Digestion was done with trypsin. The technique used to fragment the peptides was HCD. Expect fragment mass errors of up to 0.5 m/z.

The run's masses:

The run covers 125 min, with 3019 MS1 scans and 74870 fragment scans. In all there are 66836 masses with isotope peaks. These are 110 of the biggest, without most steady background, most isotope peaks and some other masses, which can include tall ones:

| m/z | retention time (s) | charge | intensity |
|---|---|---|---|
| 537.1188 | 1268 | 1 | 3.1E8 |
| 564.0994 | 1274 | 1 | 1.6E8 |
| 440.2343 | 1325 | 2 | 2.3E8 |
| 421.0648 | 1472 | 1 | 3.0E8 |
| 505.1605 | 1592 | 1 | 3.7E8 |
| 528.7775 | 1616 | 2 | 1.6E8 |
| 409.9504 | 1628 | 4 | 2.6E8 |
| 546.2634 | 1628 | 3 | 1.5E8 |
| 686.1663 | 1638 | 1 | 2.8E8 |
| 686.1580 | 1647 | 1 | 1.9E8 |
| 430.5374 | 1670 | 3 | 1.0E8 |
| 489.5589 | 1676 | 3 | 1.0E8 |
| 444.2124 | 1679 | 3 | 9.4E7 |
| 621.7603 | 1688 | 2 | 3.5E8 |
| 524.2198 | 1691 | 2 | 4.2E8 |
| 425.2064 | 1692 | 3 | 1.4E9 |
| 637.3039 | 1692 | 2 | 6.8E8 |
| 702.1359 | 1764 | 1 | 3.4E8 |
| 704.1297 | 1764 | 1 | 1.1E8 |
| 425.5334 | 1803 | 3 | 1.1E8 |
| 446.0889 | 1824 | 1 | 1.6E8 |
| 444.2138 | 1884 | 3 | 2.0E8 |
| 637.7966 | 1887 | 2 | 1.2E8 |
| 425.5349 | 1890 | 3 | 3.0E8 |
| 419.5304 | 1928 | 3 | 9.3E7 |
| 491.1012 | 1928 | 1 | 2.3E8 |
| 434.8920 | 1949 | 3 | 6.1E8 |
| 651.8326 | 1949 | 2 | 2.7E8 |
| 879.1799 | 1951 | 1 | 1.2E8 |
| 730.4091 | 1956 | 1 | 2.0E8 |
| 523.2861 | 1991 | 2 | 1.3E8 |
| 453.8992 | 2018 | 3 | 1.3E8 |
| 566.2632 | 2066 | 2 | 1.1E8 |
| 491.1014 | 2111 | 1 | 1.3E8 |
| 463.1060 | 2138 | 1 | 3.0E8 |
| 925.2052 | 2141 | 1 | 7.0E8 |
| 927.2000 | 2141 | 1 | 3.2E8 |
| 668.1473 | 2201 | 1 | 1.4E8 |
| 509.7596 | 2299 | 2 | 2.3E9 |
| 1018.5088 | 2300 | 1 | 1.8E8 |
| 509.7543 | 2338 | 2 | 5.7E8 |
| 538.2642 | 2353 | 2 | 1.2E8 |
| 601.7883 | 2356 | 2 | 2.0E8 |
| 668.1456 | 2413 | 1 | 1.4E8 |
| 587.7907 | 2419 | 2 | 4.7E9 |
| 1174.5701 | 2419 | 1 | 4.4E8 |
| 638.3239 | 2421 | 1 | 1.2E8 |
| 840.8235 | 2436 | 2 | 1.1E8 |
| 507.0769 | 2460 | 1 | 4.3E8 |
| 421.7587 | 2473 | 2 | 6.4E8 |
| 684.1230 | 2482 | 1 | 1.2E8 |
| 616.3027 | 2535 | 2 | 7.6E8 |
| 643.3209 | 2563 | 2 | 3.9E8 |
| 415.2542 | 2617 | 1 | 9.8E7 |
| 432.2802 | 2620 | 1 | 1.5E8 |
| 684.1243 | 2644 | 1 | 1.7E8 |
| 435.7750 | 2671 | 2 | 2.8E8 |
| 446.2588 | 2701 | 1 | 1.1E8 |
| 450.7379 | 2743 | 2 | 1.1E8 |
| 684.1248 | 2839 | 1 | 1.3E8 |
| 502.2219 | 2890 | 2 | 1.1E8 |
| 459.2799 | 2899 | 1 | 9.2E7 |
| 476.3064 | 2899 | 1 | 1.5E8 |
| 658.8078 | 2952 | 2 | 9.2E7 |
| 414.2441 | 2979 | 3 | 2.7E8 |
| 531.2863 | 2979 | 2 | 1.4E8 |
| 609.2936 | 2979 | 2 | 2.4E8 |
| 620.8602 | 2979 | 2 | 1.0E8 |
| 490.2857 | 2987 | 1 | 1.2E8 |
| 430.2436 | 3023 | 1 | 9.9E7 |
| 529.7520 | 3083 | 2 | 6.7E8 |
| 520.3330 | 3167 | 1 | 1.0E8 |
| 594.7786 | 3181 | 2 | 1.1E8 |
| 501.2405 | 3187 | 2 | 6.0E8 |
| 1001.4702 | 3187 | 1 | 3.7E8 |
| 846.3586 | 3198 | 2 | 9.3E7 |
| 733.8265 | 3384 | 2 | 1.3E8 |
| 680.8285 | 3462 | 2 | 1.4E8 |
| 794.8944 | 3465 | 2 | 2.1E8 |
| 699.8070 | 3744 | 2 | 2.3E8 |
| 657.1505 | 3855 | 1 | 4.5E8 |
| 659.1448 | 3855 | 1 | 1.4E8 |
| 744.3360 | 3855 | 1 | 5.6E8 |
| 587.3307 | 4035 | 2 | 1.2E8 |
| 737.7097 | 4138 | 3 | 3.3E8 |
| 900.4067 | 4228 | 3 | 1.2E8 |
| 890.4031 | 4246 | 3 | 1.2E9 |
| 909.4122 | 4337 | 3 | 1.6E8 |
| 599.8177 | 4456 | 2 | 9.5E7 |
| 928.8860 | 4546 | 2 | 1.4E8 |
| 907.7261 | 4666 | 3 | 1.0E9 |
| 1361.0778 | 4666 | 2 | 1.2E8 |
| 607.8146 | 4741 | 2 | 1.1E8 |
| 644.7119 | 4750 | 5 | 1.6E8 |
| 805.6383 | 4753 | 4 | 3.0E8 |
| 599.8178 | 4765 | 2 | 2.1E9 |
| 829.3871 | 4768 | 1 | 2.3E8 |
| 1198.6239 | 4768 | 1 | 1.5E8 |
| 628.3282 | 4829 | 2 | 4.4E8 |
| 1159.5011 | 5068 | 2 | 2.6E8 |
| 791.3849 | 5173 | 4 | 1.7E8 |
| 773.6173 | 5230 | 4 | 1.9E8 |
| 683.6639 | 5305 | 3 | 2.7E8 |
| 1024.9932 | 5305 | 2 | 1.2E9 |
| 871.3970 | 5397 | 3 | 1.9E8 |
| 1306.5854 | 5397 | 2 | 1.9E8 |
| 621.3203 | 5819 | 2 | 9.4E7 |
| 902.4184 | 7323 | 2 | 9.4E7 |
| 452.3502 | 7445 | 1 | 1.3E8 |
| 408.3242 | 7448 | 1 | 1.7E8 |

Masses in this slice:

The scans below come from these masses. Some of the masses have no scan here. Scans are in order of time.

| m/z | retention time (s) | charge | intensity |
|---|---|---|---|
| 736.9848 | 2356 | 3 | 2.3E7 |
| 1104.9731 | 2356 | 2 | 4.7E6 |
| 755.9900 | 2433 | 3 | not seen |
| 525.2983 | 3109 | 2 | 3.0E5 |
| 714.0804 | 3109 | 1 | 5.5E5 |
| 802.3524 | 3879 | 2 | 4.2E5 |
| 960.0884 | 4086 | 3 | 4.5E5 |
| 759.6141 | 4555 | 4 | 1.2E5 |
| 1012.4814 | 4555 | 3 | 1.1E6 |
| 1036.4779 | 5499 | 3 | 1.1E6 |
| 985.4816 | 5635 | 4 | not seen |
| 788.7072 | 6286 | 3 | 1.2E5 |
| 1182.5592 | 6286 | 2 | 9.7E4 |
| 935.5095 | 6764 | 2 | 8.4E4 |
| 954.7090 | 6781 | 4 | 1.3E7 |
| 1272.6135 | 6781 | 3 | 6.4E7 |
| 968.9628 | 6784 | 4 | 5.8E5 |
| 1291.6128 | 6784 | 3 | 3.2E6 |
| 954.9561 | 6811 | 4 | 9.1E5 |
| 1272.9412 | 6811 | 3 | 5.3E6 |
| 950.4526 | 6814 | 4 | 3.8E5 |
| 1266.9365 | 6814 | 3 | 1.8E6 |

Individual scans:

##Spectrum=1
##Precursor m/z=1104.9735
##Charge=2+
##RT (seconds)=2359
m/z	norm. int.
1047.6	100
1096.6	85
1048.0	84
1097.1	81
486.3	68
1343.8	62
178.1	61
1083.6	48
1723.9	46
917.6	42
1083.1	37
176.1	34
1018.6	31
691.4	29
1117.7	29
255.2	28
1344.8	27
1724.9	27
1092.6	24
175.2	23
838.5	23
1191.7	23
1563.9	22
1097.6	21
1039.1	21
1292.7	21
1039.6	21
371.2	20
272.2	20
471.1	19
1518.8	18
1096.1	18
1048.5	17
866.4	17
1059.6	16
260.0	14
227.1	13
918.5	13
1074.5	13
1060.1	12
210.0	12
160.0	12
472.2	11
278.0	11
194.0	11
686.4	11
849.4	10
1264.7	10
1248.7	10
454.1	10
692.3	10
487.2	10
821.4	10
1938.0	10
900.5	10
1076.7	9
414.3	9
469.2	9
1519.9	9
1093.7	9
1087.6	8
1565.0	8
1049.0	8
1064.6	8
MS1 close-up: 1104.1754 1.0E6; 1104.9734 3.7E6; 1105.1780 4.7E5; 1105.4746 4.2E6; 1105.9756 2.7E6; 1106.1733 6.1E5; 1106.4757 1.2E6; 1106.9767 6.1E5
Match: DRVDC[Carbamidomethyl]GYPEVTPEQC[Carbamidomethyl]NNR, very high, 99%
Annotated peaks: 175.2 y1; 691.4 y5; 917.6 y7; 1018.6 y8; 1117.7 y9; 1343.8 y11; 1563.9 y13; 1723.9 y14; 1938.0 y16; 1047.6 y17++; 272.2 b2; 371.2 b3; 486.3 b4; 866.4 b7; 1092.6 b9; 1191.7 b10; 1292.7 b11; 1518.8 b13; 900.5 y7-NH3; 255.2 b2-NH3; 469.2 b4-NH3; 686.4 b6-NH3; 849.4 b7-NH3; 1074.5 b9-H2O; 838.5 a7; 1064.6 a9; 1264.7 a11; 1096.1 prec-H2O++; 487.2 b4 iso1; 692.3 y5 iso1; 918.5 y7 iso1; 1093.7 b9 iso1; 1344.8 y11 iso1; 1519.9 b13 iso1; 1565.0 y13 iso1; 1724.9 y14 iso1

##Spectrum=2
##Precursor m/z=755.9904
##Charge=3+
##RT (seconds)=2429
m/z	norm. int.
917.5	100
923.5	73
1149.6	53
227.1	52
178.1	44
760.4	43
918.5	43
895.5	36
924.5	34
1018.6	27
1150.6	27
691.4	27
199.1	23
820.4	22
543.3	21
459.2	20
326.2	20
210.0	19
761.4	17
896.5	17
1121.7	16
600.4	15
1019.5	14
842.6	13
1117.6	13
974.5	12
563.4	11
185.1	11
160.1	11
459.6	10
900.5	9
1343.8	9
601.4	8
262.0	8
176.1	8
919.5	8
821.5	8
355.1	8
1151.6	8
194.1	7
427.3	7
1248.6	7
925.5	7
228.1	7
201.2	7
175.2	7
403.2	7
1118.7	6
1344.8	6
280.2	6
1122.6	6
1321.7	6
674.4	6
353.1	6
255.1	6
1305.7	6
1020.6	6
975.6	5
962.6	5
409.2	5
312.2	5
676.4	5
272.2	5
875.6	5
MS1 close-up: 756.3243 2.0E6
Match: [Carbamidomethyl]-DRVDC[Carbamidomethyl]GYPEVTPEQC[Carbamidomethyl]NNR, very low, 30% or DRVD[Carbamidomethyl]C[Carbamidomethyl]GYPEVTPEQC[Carbamidomethyl]NNR, very low, 25% or D[Carbamidomethyl]RVDC[Carbamidomethyl]GYPEVTPEQC[Carbamidomethyl]NNR, very low, 10%
Annotated peaks (top candidate): 175.2 y1; 403.2 y3; 563.4 y4; 691.4 y5; 820.4 y6; 917.5 y7; 459.6 y7++; 1018.6 y8; 1117.6 y9; 1343.8 y11; 543.3 b4; 760.4 b6; 923.5 b7; 1020.6 b8; 1149.6 b9; 1248.6 b10; 674.4 y5-NH3; 900.5 y7-NH3; 312.2 b2-NH3; 895.5 a7; 761.4 b6 iso1; 821.5 y6 iso1; 918.5 y7 iso1; 924.5 b7 iso1; 1019.5 y8 iso1; 1118.7 y9 iso1; 1150.6 b9 iso1; 1344.8 y11 iso1

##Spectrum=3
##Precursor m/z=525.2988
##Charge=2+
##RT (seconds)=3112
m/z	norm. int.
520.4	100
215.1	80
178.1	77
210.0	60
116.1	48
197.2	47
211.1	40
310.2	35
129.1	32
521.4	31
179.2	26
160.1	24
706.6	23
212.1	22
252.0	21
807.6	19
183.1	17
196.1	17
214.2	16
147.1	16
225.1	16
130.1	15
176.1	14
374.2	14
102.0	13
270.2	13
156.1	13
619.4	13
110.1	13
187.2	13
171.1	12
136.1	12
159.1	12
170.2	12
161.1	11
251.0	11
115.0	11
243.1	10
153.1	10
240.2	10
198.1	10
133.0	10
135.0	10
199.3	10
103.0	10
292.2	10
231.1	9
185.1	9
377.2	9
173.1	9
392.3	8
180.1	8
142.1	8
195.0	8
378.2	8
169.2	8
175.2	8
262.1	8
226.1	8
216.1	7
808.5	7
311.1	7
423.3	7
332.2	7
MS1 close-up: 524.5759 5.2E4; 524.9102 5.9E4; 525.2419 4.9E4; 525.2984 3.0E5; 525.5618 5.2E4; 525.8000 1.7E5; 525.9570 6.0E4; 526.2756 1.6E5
Match: EITSVPLYK, very high, 99%
Annotated peaks: 147.1 y1; 310.2 y2; 423.3 y3; 520.4 y4; 619.4 y5; 706.6 y6; 807.6 y7; 243.1 b2; 129.1 y1-H2O; 225.1 b2-H2O; 215.1 a2; 136.1 immonium Y; 521.4 y4 iso1; 808.5 y7 iso1

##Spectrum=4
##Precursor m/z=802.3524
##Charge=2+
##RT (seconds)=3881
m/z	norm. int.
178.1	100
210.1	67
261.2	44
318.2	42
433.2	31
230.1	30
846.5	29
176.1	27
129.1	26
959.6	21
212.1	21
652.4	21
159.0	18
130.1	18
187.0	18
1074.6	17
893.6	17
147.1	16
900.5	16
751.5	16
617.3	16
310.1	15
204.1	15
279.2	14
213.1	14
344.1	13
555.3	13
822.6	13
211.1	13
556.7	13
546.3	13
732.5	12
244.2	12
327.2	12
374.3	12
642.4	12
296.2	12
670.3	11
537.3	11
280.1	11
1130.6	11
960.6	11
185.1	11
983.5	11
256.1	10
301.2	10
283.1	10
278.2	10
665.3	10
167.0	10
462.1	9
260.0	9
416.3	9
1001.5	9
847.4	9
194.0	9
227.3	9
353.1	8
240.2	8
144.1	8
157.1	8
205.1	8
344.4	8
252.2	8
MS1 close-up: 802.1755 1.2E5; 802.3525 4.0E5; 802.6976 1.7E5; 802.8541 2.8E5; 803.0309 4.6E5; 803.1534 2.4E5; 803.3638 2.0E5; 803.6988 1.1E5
Match: NDNWDLNDALDGGGK, very high, 99%
Annotated peaks: 147.1 y1; 204.1 y2; 261.2 y3; 318.2 y4; 433.2 y5; 546.3 y6; 617.3 y7; 732.5 y8; 846.5 y9; 959.6 y10; 1074.6 y11; 230.1 b2; 344.1 b3; 129.1 y1-H2O; 244.2 y3-NH3; 301.2 y4-NH3; 416.3 y5-NH3; 212.1 b2-H2O; 327.2 b3-NH3; 159.0 immonium W; 847.4 y9 iso1; 960.6 y10 iso1

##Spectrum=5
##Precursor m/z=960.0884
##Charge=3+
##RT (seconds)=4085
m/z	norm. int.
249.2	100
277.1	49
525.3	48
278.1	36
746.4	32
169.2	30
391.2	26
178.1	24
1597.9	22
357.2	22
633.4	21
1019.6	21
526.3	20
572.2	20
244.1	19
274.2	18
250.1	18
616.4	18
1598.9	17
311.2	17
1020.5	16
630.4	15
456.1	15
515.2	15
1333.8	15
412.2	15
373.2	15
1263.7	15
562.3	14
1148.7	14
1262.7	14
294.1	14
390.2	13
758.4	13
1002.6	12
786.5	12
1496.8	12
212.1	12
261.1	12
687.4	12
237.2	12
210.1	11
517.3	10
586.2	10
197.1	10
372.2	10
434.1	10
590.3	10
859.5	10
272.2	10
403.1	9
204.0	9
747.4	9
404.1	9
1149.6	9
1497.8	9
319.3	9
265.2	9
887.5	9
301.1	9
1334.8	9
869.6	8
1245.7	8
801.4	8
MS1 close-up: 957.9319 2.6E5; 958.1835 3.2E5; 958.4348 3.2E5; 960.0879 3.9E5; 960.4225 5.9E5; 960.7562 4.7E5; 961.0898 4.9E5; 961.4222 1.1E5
Match: IYNPVC[Carbamidomethyl]GTDGVTYANEC[Carbamidomethyl]LLC[Carbamidomethyl]M[Carbamidomethyl]ENK, very low, 25% or IYNPVC[Carbamidomethyl]GTDGVTYANE[Carbamidomethyl]C[Carbamidomethyl]LLC[Carbamidomethyl]MENK, very low, 10%
Annotated peaks (top candidate): 261.1 y2; 390.2 y3; 801.4 y12++; 277.1 b2; 391.2 b3; 244.1 y2-NH3; 372.2 y3-H2O; 887.5 b8-H2O; 630.4 b12-H2O++; 249.2 a2; 373.2 b3-H2O or y3-NH3

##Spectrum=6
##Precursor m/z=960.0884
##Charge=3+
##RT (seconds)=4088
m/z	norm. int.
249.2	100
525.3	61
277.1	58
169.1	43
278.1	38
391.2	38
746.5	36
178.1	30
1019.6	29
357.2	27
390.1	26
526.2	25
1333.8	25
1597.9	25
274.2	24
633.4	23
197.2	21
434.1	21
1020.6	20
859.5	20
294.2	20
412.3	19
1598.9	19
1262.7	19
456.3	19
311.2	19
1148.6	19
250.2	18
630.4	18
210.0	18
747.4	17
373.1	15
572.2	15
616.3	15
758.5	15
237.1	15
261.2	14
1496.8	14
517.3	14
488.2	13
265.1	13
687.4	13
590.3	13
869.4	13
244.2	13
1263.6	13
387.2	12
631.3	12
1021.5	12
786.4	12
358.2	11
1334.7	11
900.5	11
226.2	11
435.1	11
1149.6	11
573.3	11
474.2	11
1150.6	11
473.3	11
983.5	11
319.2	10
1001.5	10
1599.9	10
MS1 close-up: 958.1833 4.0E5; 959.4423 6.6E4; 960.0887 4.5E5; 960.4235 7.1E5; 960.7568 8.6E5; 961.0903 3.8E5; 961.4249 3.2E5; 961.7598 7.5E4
Match: IYNPVC[Carbamidomethyl]GTDGVTYANEC[Carbamidomethyl]LLC[Carbamidomethyl]M[Carbamidomethyl]ENK, very low, 25% or IYNPVC[Carbamidomethyl]GTD[Carbamidomethyl]GVTYANEC[Carbamidomethyl]LLC[Carbamidomethyl]MENK, very low, 5% or IYNPVC[Carbamidomethyl]GTDGVTYANE[Carbamidomethyl]C[Carbamidomethyl]LLC[Carbamidomethyl]MENK, very low, 5%
Annotated peaks (top candidate): 261.2 y2; 390.1 y3; 277.1 b2; 391.2 b3; 488.2 b4; 244.2 y2-NH3; 786.4 b7-H2O; 630.4 b12-H2O++; 249.2 a2; 373.1 b3-H2O or y3-NH3

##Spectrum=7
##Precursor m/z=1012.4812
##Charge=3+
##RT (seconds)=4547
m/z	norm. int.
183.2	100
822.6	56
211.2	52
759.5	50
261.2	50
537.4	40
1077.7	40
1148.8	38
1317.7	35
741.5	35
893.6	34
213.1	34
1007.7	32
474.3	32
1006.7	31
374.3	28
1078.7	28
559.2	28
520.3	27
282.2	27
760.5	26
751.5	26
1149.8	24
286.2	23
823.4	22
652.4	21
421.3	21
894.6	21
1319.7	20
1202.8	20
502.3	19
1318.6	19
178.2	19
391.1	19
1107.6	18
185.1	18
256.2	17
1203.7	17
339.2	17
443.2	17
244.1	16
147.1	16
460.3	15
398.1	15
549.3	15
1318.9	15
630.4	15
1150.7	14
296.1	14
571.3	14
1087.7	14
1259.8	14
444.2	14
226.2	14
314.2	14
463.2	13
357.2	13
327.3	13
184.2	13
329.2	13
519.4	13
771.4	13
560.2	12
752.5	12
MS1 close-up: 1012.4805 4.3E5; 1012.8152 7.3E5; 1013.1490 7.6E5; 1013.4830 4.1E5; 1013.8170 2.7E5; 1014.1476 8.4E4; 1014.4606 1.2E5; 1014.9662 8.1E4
Match: PIAGYKEPAC[Carbamidomethyl]DDPDTEQAALAAVDYINK, very high, 99%
Annotated peaks: 147.1 y1; 261.2 y2; 374.3 y3; 537.4 y4; 652.4 y5; 751.5 y6; 822.6 y7; 893.6 y8; 1077.7 y10; 1148.8 y11; 211.2 b2; 282.2 b3; 339.2 b4; 502.3 b5; 630.4 b6; 759.5 b7; 1087.7 b10; 1202.8 b11; 1317.7 b12; 1107.6 b21++; 519.4 y4-H2O; 1259.8 y12-NH3; 741.5 b7-H2O; 183.2 a2; 752.5 y6 iso1; 760.5 b7 iso1; 823.4 y7 iso1; 894.6 y8 iso1; 1078.7 y10 iso1; 1149.8 y11 iso1; 1318.6 b12 iso1

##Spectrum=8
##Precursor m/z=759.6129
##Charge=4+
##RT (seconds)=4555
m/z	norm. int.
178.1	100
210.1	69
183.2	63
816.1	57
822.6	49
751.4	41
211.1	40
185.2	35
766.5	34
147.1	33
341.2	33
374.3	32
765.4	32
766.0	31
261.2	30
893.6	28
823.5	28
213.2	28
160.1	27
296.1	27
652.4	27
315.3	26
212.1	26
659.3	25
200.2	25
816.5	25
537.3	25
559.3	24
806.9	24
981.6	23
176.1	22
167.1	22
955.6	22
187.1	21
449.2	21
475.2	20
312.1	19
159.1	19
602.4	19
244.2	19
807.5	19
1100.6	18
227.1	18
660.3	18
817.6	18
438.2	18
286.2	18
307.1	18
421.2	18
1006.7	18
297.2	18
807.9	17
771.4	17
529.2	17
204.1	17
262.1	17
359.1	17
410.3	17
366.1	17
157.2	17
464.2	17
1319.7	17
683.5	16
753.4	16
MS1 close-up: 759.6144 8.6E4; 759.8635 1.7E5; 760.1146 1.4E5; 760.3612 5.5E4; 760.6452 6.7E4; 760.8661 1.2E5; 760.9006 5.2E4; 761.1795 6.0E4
The same neutral mass as scan 7, at another charge and at about the same time. Shared peaks include that scan's y1, y2, y3, y4, y5, y6, y7 and y8.
Match: PIAGYKEPAC[Carbamidomethyl]DDPDTEQAALAAVDYINK, very high, 99%
Annotated peaks: 147.1 y1; 261.2 y2; 374.3 y3; 537.3 y4; 652.4 y5; 751.4 y6; 822.6 y7; 893.6 y8; 464.2 b9++; 659.3 b12++; 765.4 b14++; 816.1 b15++; 244.2 y2-NH3; 806.9 b15-H2O++; 183.2 a2; 1006.7 y9 or b19-H2O++; 823.5 y7 iso1

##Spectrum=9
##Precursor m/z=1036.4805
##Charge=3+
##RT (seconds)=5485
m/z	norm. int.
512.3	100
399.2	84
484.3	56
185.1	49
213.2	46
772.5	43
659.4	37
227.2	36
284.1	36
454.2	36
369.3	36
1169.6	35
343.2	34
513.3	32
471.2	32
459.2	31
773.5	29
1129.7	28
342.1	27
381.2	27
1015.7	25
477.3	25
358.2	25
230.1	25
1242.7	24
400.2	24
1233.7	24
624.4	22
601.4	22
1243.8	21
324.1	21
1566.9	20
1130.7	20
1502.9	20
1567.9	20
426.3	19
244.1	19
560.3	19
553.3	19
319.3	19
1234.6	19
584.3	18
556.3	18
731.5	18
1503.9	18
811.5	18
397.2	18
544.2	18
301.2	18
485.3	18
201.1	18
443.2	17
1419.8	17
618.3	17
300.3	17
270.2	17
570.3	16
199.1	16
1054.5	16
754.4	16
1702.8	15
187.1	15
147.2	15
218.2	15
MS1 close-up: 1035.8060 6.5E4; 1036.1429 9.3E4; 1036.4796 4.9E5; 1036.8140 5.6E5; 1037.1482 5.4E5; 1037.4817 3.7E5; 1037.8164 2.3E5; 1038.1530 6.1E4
Match: DPEGLFLQDNIVAEFSVDENGHMC[Carbamidomethyl]ATAK, high, 90%
Annotated peaks: 147.2 y1; 218.2 y2; 319.3 y3; 1233.7 y11; 1419.8 y13; 1566.9 y14; 213.2 b2; 342.1 b3; 399.2 b4; 512.3 b5; 659.4 b6; 772.5 b7; 1015.7 b9; 1129.7 b10; 1242.7 b11; 201.1 y2-NH3; 301.2 y3-H2O; 324.1 b3-H2O; 381.2 b4-H2O; 754.4 b7-H2O; 185.1 a2; 484.3 a5; 400.2 b4 iso1; 513.3 b5 iso1; 1130.7 b10 iso1; 1234.6 y11 iso1; 1243.8 b11 iso1; 1567.9 y14 iso1

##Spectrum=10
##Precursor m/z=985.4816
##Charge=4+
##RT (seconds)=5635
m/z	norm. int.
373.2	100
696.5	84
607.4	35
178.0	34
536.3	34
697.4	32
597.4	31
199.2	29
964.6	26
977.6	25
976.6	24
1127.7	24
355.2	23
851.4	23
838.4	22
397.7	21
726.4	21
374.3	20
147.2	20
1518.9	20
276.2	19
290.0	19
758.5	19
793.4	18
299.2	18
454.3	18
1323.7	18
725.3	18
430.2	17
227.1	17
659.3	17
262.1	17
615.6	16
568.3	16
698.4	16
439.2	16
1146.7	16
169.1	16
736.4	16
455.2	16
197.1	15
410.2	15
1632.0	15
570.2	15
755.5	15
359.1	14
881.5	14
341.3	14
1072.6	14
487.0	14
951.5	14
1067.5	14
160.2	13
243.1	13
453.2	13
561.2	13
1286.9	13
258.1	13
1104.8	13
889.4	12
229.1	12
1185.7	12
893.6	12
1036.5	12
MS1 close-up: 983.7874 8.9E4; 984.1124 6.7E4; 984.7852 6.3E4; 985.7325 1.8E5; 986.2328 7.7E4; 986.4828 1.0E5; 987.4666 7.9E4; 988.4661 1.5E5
Match: KNPSGLVPVLETSQGQLIC[Carbamidomethyl]ESAITC[Carbamidomethyl]EYLDEAYPEK, high, 90%
Annotated peaks: 147.2 y1; 276.2 y2; 373.2 y3; 536.3 y4; 607.4 y5; 736.4 y6; 851.4 y7; 964.6 y8; 1127.7 y9; 597.4 b6; 299.2 b6++; 696.5 b7; 793.4 b8; 258.1 y2-H2O; 355.2 y3-H2O; 410.2 b4-NH3; 977.6 a10; 243.1 b2 or b5++; 374.3 y3 iso1; 697.4 b7 iso1

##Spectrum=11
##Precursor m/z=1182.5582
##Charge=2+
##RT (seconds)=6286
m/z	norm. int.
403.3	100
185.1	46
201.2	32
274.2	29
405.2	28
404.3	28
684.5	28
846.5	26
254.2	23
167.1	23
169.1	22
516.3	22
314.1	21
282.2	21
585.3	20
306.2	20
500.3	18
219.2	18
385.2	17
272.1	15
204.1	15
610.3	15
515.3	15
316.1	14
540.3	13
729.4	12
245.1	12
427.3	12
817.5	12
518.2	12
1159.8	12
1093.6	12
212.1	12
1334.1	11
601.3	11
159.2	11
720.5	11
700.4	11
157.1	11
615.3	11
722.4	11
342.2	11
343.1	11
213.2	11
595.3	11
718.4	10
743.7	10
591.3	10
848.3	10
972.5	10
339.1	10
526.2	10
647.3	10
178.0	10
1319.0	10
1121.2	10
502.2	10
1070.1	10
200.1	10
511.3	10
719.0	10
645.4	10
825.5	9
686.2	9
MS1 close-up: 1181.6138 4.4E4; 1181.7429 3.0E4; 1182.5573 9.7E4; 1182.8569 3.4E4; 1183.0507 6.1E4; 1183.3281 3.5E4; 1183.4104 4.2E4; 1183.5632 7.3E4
Match: DEC[Carbamidomethyl]LEAGALFQDPSFPALPSSL, very high, 99%
Annotated peaks: 219.2 y2; 306.2 y3; 403.3 y4; 516.3 y5; 684.5 y7; 245.1 b2; 405.2 b3; 518.2 b4; 647.3 b5; 718.4 b6; 846.5 b8; 201.2 y2-H2O; 500.3 b4-H2O; 700.4 b6-H2O; 404.3 y4 iso1

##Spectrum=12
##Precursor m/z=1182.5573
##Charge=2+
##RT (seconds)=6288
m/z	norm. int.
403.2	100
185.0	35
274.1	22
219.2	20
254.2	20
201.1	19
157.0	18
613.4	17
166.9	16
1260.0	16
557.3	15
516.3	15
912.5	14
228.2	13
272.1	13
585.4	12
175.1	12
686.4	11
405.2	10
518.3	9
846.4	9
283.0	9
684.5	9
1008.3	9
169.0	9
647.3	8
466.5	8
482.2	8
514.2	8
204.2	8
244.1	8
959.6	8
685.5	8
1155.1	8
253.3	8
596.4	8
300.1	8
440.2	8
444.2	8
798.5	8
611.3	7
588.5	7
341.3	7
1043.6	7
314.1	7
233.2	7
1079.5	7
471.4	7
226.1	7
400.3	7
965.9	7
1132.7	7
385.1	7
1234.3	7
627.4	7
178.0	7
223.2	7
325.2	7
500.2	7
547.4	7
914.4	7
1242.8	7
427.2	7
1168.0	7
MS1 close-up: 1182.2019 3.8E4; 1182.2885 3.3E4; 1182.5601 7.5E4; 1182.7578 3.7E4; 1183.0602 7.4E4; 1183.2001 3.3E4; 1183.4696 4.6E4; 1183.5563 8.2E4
The same precursor as scan 11 and at about the same time. Recurring here: scan 11's b3, b4, b5, b8, y2, y4, y5 and y7.
Match: DEC[Carbamidomethyl]LEAGALFQDPSFPALPSSL, high, 90%
Annotated peaks: 219.2 y2; 403.2 y4; 516.3 y5; 684.5 y7; 405.2 b3; 518.3 b4; 647.3 b5; 846.4 b8; 959.6 b9; 228.2 b2-NH3; 500.2 b4-H2O

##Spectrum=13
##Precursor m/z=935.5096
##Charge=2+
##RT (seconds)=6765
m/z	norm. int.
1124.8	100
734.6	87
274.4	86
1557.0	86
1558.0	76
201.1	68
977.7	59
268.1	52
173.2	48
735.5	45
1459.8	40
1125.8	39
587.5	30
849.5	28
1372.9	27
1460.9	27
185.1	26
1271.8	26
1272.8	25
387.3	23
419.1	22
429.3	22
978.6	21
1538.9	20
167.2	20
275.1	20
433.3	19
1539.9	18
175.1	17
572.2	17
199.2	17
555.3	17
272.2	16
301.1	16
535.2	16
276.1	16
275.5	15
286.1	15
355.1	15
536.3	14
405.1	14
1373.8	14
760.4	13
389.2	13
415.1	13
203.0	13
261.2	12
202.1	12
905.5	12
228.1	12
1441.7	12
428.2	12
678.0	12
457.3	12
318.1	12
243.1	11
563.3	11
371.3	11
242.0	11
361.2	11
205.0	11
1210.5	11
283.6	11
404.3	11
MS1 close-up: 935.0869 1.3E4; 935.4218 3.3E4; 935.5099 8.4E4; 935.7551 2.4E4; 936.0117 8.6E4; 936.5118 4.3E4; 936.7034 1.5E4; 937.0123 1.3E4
Match: SLLPSTFFQDFSLLVR, very high, 99%
Annotated peaks: 175.1 y1; 274.4 y2; 387.3 y3; 587.5 y5; 734.6 y6; 849.5 y7; 977.7 y8; 1124.8 y9; 1271.8 y10; 1372.9 y11; 1459.8 y12; 1557.0 y13; 201.1 b2; 1538.9 y13-H2O; 173.2 a2; 735.5 y6 iso1; 978.6 y8 iso1; 1125.8 y9 iso1; 1272.8 y10 iso1; 1373.8 y11 iso1; 1460.9 y12 iso1; 1539.9 y13-H2O iso1; 1558.0 y13 iso1

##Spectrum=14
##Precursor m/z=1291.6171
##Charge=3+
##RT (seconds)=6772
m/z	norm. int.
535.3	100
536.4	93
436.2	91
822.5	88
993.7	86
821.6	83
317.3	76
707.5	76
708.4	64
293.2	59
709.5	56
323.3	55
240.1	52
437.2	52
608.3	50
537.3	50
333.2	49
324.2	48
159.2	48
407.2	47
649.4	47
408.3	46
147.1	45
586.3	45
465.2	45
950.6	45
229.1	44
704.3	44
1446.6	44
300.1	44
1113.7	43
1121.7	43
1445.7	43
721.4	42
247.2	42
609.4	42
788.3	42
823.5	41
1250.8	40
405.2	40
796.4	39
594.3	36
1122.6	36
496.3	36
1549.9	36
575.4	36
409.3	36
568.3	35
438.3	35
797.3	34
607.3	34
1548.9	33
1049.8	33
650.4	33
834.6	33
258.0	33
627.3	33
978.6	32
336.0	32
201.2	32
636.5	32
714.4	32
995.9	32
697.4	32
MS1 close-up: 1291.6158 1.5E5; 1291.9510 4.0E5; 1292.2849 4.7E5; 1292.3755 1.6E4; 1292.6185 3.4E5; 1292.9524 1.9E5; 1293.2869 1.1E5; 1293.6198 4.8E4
Match: ATPPQIVNGDQYC[Carbamidomethyl]GDYELFVEAVEQNTLQE[Carbamidomethyl]FLK, very low, 35%
Annotated peaks: 147.1 y1; 407.2 y3; 721.4 y5; 834.6 y6; 1049.8 y8; 608.3 b6; 707.5 b7; 821.6 b8; 993.7 b10; 1121.7 b11; 1122.6 b11 iso1

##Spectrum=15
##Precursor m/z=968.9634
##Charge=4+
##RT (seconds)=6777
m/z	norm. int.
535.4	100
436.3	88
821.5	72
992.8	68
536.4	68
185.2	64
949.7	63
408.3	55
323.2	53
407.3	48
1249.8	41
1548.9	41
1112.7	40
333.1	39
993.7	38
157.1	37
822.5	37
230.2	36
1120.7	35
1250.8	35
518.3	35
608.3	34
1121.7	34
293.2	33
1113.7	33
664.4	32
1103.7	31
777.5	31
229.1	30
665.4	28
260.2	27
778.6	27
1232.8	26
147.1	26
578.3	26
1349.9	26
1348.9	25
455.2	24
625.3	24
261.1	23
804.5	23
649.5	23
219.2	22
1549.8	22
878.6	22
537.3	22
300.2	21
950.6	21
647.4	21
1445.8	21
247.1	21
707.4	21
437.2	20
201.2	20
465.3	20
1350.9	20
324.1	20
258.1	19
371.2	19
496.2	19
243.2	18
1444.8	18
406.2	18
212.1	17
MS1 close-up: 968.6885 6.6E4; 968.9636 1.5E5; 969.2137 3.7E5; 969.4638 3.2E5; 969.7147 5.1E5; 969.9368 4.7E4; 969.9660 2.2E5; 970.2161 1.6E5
Match: no reliable match

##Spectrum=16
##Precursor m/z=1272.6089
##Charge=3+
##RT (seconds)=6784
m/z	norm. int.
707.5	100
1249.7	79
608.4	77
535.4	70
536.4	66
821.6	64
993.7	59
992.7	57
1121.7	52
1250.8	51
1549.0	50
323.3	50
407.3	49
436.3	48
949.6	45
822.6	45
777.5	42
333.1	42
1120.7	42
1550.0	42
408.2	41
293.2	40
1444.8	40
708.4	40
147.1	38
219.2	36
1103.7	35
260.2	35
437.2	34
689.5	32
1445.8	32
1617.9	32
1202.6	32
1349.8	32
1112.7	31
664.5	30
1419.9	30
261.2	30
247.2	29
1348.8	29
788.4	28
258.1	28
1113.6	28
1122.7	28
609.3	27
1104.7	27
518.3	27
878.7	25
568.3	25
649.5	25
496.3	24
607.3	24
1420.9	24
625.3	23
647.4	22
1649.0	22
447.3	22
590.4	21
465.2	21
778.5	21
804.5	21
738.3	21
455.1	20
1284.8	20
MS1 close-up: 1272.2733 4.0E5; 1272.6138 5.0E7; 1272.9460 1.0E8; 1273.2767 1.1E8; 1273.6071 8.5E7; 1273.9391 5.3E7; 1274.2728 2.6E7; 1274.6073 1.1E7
Match: ATPPQIVNGDQYC[Carbamidomethyl]GDYELFVEAVEQNTLQEFLK, very high, 99%
Annotated peaks: 147.1 y1; 260.2 y2; 407.3 y3; 536.4 y4; 664.5 y5; 777.5 y6; 878.7 y7; 992.7 y8; 1120.7 y9; 1249.7 y10; 625.3 y10++; 1348.8 y11; 1419.9 y12; 1549.0 y13; 608.4 b6; 707.5 b7; 821.6 b8; 993.7 b10; 1121.7 b11; 1284.8 b12; 1444.8 b13; 518.3 y4-H2O; 647.4 y5-NH3; 590.4 b6-H2O; 689.5 b7-H2O; 804.5 b8-NH3; 1103.7 b11-H2O or y9-NH3; 609.3 b6 iso1; 708.4 b7 iso1; 778.5 y6 iso1; 1122.7 b11 iso1; 1250.8 y10 iso1; 1420.9 y12 iso1; 1445.8 b13 iso1; 1550.0 y13 iso1

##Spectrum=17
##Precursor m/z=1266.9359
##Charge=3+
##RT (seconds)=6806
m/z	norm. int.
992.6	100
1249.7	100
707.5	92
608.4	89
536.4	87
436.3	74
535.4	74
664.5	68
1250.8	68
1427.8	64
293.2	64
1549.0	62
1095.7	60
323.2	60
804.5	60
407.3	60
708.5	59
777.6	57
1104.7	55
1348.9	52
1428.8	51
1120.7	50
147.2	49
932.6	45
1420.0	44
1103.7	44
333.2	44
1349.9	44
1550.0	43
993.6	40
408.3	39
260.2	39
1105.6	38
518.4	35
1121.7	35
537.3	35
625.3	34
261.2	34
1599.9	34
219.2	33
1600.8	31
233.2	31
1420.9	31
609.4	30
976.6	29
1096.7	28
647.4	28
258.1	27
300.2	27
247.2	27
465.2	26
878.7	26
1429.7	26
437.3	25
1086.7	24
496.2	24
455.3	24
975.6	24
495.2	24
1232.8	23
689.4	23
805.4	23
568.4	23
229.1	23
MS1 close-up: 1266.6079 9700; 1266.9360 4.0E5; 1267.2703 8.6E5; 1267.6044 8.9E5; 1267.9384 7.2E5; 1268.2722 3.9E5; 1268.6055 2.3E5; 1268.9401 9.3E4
Against scan 16, this peptide measures about 17.02 Da lighter. Recurring here: scan 16's y5, y6, y7, y8, y9, y10, y12 and y13. Moved by the same mass: scan 16's b8 to 804.5, b10 to 976.6, b11 to 1104.7, b13 to 1427.8.
Match: ATPPQIVN[Ammonia-loss]GDQYC[Carbamidomethyl]GDYELFVEAVEQNTLQEFLK, low, 60% or ATPPQIVNGDQ[Ammonia-loss]YC[Carbamidomethyl]GDYELFVEAVEQNTLQEFLK, very low, 10%
Annotated peaks (top candidate): 147.2 y1; 260.2 y2; 407.3 y3; 536.4 y4; 664.5 y5; 777.6 y6; 878.7 y7; 992.6 y8; 1120.7 y9; 1249.7 y10; 1420.0 y12; 1549.0 y13; 495.2 b5; 608.4 b6; 707.5 b7; 804.5 b8; 976.6 b10; 1104.7 b11; 1427.8 b13; 1599.9 b15; 647.4 y5-NH3; 975.6 y8-NH3; 1232.8 y10-NH3; 689.4 b7-H2O; 1086.7 b11-H2O; 537.3 y4 iso1; 609.4 b6 iso1; 805.4 b8 iso1; 993.6 y8 iso1; 1105.6 b11 iso1; 1121.7 y9 iso1; 1250.8 y10 iso1; 1420.9 y12 iso1; 1428.8 b13 iso1; 1550.0 y13 iso1; 1600.8 b15 iso1

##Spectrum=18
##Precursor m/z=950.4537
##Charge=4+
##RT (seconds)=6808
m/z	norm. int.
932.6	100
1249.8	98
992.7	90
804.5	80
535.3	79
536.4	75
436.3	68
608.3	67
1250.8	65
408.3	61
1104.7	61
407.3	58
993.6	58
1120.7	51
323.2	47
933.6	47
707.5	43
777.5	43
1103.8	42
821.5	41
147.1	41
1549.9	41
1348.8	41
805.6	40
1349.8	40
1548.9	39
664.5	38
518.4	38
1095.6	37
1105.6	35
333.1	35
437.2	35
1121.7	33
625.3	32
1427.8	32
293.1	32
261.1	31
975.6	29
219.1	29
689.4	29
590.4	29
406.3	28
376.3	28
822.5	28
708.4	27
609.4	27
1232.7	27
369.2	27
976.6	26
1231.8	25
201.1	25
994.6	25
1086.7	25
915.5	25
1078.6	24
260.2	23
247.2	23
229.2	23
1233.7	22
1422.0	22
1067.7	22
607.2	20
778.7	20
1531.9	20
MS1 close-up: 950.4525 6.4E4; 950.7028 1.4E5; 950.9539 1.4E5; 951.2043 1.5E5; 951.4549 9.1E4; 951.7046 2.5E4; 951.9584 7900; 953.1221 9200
Match: no reliable match

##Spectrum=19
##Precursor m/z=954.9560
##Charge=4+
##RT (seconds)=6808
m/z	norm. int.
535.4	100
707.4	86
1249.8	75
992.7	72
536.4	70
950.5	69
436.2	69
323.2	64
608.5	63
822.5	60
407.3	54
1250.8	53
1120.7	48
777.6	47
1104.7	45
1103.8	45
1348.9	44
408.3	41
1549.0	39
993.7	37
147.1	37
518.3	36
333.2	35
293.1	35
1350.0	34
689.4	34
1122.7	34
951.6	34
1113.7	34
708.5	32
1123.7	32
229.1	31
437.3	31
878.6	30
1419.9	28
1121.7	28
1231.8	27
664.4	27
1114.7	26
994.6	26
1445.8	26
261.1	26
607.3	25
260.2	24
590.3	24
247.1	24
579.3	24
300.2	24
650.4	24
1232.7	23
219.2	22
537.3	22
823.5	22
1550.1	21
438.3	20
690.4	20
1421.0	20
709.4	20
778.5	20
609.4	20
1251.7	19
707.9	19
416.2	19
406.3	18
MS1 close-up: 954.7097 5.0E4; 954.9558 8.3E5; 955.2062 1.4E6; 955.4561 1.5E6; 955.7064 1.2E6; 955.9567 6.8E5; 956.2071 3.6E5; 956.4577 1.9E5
Relative to scan 16, the neutral mass is about 0.99 Da heavier. Recurring here: that scan's y6, y7, y8, y9, y10, y11, y12 and y13.
Match: ATPPQIVN[Deamidated]GDQYC[Carbamidomethyl]GDYELFVEAVEQNTLQEFLK, high, 85% or ATPPQIVNGDQYC[Carbamidomethyl]GDYELFVEAVEQNTLQEFLK as its M+1 isotope, very low, 5% or ATPPQIVNGDQ[Deamidated]YC[Carbamidomethyl]GDYELFVEAVEQNTLQEFLK, very low, 5%
Annotated peaks (top candidate): 147.1 y1; 260.2 y2; 407.3 y3; 664.4 y5; 777.6 y6; 878.6 y7; 992.7 y8; 1120.7 y9; 1249.8 y10; 1348.9 y11; 1419.9 y12; 1549.0 y13; 608.5 b6; 707.4 b7; 822.5 b8; 1122.7 b11; 1445.8 b13; 1231.8 y10-H2O; 950.5 prec-H2O++++; 609.4 b6 iso1; 778.5 y6 iso1; 823.5 b8 iso1; 993.7 y8 iso1; 1121.7 y9 iso1; 1232.7 y10-H2O iso1; 1250.8 y10 iso1; 1350.0 y11 iso1; 1421.0 y12 iso1; 1550.1 y13 iso1

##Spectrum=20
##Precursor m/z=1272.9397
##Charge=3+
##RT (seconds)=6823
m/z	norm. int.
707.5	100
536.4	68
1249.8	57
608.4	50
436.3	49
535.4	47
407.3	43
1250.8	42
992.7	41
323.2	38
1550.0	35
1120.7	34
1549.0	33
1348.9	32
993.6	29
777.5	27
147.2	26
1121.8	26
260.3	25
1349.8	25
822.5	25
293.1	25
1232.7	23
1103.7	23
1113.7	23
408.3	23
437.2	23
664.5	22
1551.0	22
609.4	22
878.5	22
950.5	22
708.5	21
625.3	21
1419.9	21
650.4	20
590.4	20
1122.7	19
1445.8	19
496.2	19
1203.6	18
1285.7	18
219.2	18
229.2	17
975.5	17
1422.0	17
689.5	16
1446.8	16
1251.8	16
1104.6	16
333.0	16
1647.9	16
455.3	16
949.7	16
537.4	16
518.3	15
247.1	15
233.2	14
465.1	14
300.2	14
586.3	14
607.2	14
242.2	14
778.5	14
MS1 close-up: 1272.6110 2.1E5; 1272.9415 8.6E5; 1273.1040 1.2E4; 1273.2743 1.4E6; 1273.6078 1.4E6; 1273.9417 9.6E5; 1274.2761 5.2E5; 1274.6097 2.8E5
Same neutral mass as scan 19, at another charge and at about the same time. The peaks in common include scan 19's y5, y6, y7, y8, y9, y10, y12 and y13.
Match: ATPPQIVN[Deamidated]GDQYC[Carbamidomethyl]GDYELFVEAVEQNTLQEFLK, high, 85% or ATPPQIVNGDQ[Deamidated]YC[Carbamidomethyl]GDYELFVEAVEQNTLQEFLK, very low, 5%
Annotated peaks (top candidate): 147.2 y1; 260.3 y2; 407.3 y3; 536.4 y4; 664.5 y5; 333.0 y5++; 777.5 y6; 878.5 y7; 992.7 y8; 1120.7 y9; 1249.8 y10; 1419.9 y12; 1549.0 y13; 1647.9 y14; 608.4 b6; 707.5 b7; 822.5 b8; 1285.7 b12; 1445.8 b13; 518.3 y4-H2O; 975.5 y8-NH3; 1103.7 y9-NH3; 1232.7 y10-NH3; 590.4 b6-H2O; 689.5 b7-H2O; 242.2 a3; 537.4 y4 iso1; 609.4 b6 iso1; 708.5 b7 iso1; 778.5 y6 iso1; 993.6 y8 iso1; 1121.8 y9 iso1; 1250.8 y10 iso1; 1446.8 b13 iso1; 1550.0 y13 iso1

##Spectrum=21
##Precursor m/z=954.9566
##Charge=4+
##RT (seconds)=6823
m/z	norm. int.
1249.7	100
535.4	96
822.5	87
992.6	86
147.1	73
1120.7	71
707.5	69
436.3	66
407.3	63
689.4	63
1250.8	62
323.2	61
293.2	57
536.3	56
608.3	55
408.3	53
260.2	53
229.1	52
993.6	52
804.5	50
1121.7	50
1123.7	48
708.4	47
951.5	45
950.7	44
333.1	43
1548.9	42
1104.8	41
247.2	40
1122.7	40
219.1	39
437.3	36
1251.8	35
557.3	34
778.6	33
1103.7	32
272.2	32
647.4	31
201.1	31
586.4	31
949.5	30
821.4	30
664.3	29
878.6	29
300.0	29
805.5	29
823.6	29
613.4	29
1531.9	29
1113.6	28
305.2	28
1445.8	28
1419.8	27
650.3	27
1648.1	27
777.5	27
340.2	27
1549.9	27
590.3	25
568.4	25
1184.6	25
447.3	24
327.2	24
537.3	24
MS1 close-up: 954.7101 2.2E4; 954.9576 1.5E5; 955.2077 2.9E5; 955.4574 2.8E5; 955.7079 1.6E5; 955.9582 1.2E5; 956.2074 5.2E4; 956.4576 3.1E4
Match: ATPPQIVNGDQYC[Carbamidomethyl]GDYELFVEAVEQNTLQEFLK as its M+1 isotope, low, 45% or ATPPQIVN[Deamidated]GDQYC[Carbamidomethyl]GDYELFVEAVEQNTLQEFLK, very low, 30% or ATPPQIVNGDQ[Deamidated]YC[Carbamidomethyl]GDYELFVEAVEQNTLQEFLK, very low, 15%
Annotated peaks (top candidate): 147.1 y1; 260.2 y2; 407.3 y3; 664.3 y5; 333.1 y5++; 777.5 y6; 992.6 y8; 1120.7 y9; 1249.7 y10; 1419.8 y12; 1548.9 y13; 1648.1 y14; 608.3 b6; 707.5 b7; 821.4 b8; 1531.9 y13-NH3; 590.3 b6-H2O; 689.4 b7-H2O; 878.6 y7 or b9; 950.7 prec-H2O++++; 1121.7 y9 iso1; 1250.8 y10 iso1; 1549.9 y13 iso1

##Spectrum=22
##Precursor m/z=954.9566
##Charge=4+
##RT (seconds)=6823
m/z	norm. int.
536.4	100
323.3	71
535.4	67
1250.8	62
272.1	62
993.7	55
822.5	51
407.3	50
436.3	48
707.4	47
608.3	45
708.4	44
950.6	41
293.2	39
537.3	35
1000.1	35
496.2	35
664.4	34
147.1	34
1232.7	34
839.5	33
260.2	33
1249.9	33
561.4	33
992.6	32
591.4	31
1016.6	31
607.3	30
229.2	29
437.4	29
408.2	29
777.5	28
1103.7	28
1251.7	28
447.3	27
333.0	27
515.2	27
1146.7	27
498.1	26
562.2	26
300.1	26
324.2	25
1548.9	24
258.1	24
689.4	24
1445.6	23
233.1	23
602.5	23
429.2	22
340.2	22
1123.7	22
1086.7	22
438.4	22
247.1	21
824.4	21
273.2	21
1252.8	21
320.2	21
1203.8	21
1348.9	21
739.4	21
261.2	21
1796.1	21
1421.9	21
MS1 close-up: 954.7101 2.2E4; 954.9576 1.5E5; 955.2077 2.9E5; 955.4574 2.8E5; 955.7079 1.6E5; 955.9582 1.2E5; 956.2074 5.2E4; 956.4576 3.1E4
Same neutral mass as scan 20, in a different charge state and at about the same time. Recurring here: scan 20's y3, y4, y5, y5++, y6, y8, y10 and y13.
Match: ATPPQIVN[Deamidated]GDQYC[Carbamidomethyl]GDYELFVEAVEQNTLQEFLK, low, 55% or ATPPQIVNGDQYC[Carbamidomethyl]GDYELFVEAVEQNTLQEFLK as its M+1 isotope, very low, 20%
Annotated peaks (top candidate): 147.1 y1; 260.2 y2; 407.3 y3; 536.4 y4; 664.4 y5; 333.0 y5++; 777.5 y6; 992.6 y8; 1249.9 y10; 1548.9 y13; 824.4 y14++; 608.3 b6; 707.4 b7; 822.5 b8; 1445.6 b13; 1103.7 y9-NH3; 1232.7 y10-NH3; 591.4 b6-NH3; 689.4 b7-H2O; 950.6 prec-H2O++++; 537.3 y4 iso1

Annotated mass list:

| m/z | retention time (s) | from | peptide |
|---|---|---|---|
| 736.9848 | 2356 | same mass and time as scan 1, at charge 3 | DRVDC[Carbamidomethyl]GYPEVTPEQC[Carbamidomethyl]NNR |
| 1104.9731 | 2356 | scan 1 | DRVDC[Carbamidomethyl]GYPEVTPEQC[Carbamidomethyl]NNR |
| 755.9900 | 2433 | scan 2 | [Carbamidomethyl]-DRVDC[Carbamidomethyl]GYPEVTPEQC[Carbamidomethyl]NNR (only a guess) |
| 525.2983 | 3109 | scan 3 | EITSVPLYK |
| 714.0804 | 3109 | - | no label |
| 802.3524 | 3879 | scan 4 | NDNWDLNDALDGGGK |
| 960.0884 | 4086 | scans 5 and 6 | IYNPVC[Carbamidomethyl]GTDGVTYANEC[Carbamidomethyl]LLC[Carbamidomethyl]M[Carbamidomethyl]ENK (only a guess) |
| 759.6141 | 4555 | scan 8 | PIAGYKEPAC[Carbamidomethyl]DDPDTEQAALAAVDYINK |
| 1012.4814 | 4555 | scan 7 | PIAGYKEPAC[Carbamidomethyl]DDPDTEQAALAAVDYINK |
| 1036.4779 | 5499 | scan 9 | DPEGLFLQDNIVAEFSVDENGHMC[Carbamidomethyl]ATAK |
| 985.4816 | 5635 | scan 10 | KNPSGLVPVLETSQGQLIC[Carbamidomethyl]ESAITC[Carbamidomethyl]EYLDEAYPEK |
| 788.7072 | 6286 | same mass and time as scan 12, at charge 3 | DEC[Carbamidomethyl]LEAGALFQDPSFPALPSSL |
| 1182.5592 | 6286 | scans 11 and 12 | DEC[Carbamidomethyl]LEAGALFQDPSFPALPSSL |
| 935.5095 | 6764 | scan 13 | SLLPSTFFQDFSLLVR |
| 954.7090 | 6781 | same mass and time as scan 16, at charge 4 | ATPPQIVNGDQYC[Carbamidomethyl]GDYELFVEAVEQNTLQEFLK |
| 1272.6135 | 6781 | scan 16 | ATPPQIVNGDQYC[Carbamidomethyl]GDYELFVEAVEQNTLQEFLK |
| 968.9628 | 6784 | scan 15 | no label |
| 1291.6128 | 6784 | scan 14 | ATPPQIVNGDQYC[Carbamidomethyl]GDYELFVEAVEQNTLQE[Carbamidomethyl]FLK (only a guess) |
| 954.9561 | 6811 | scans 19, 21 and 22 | ATPPQIVN[Deamidated]GDQYC[Carbamidomethyl]GDYELFVEAVEQNTLQEFLK (modification uncertain) |
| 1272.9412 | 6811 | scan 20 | ATPPQIVN[Deamidated]GDQYC[Carbamidomethyl]GDYELFVEAVEQNTLQEFLK (site uncertain) |
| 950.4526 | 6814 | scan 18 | no label |
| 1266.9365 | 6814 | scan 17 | ATPPQIVN[Ammonia-loss]GDQYC[Carbamidomethyl]GDYELFVEAVEQNTLQEFLK (uncertain) |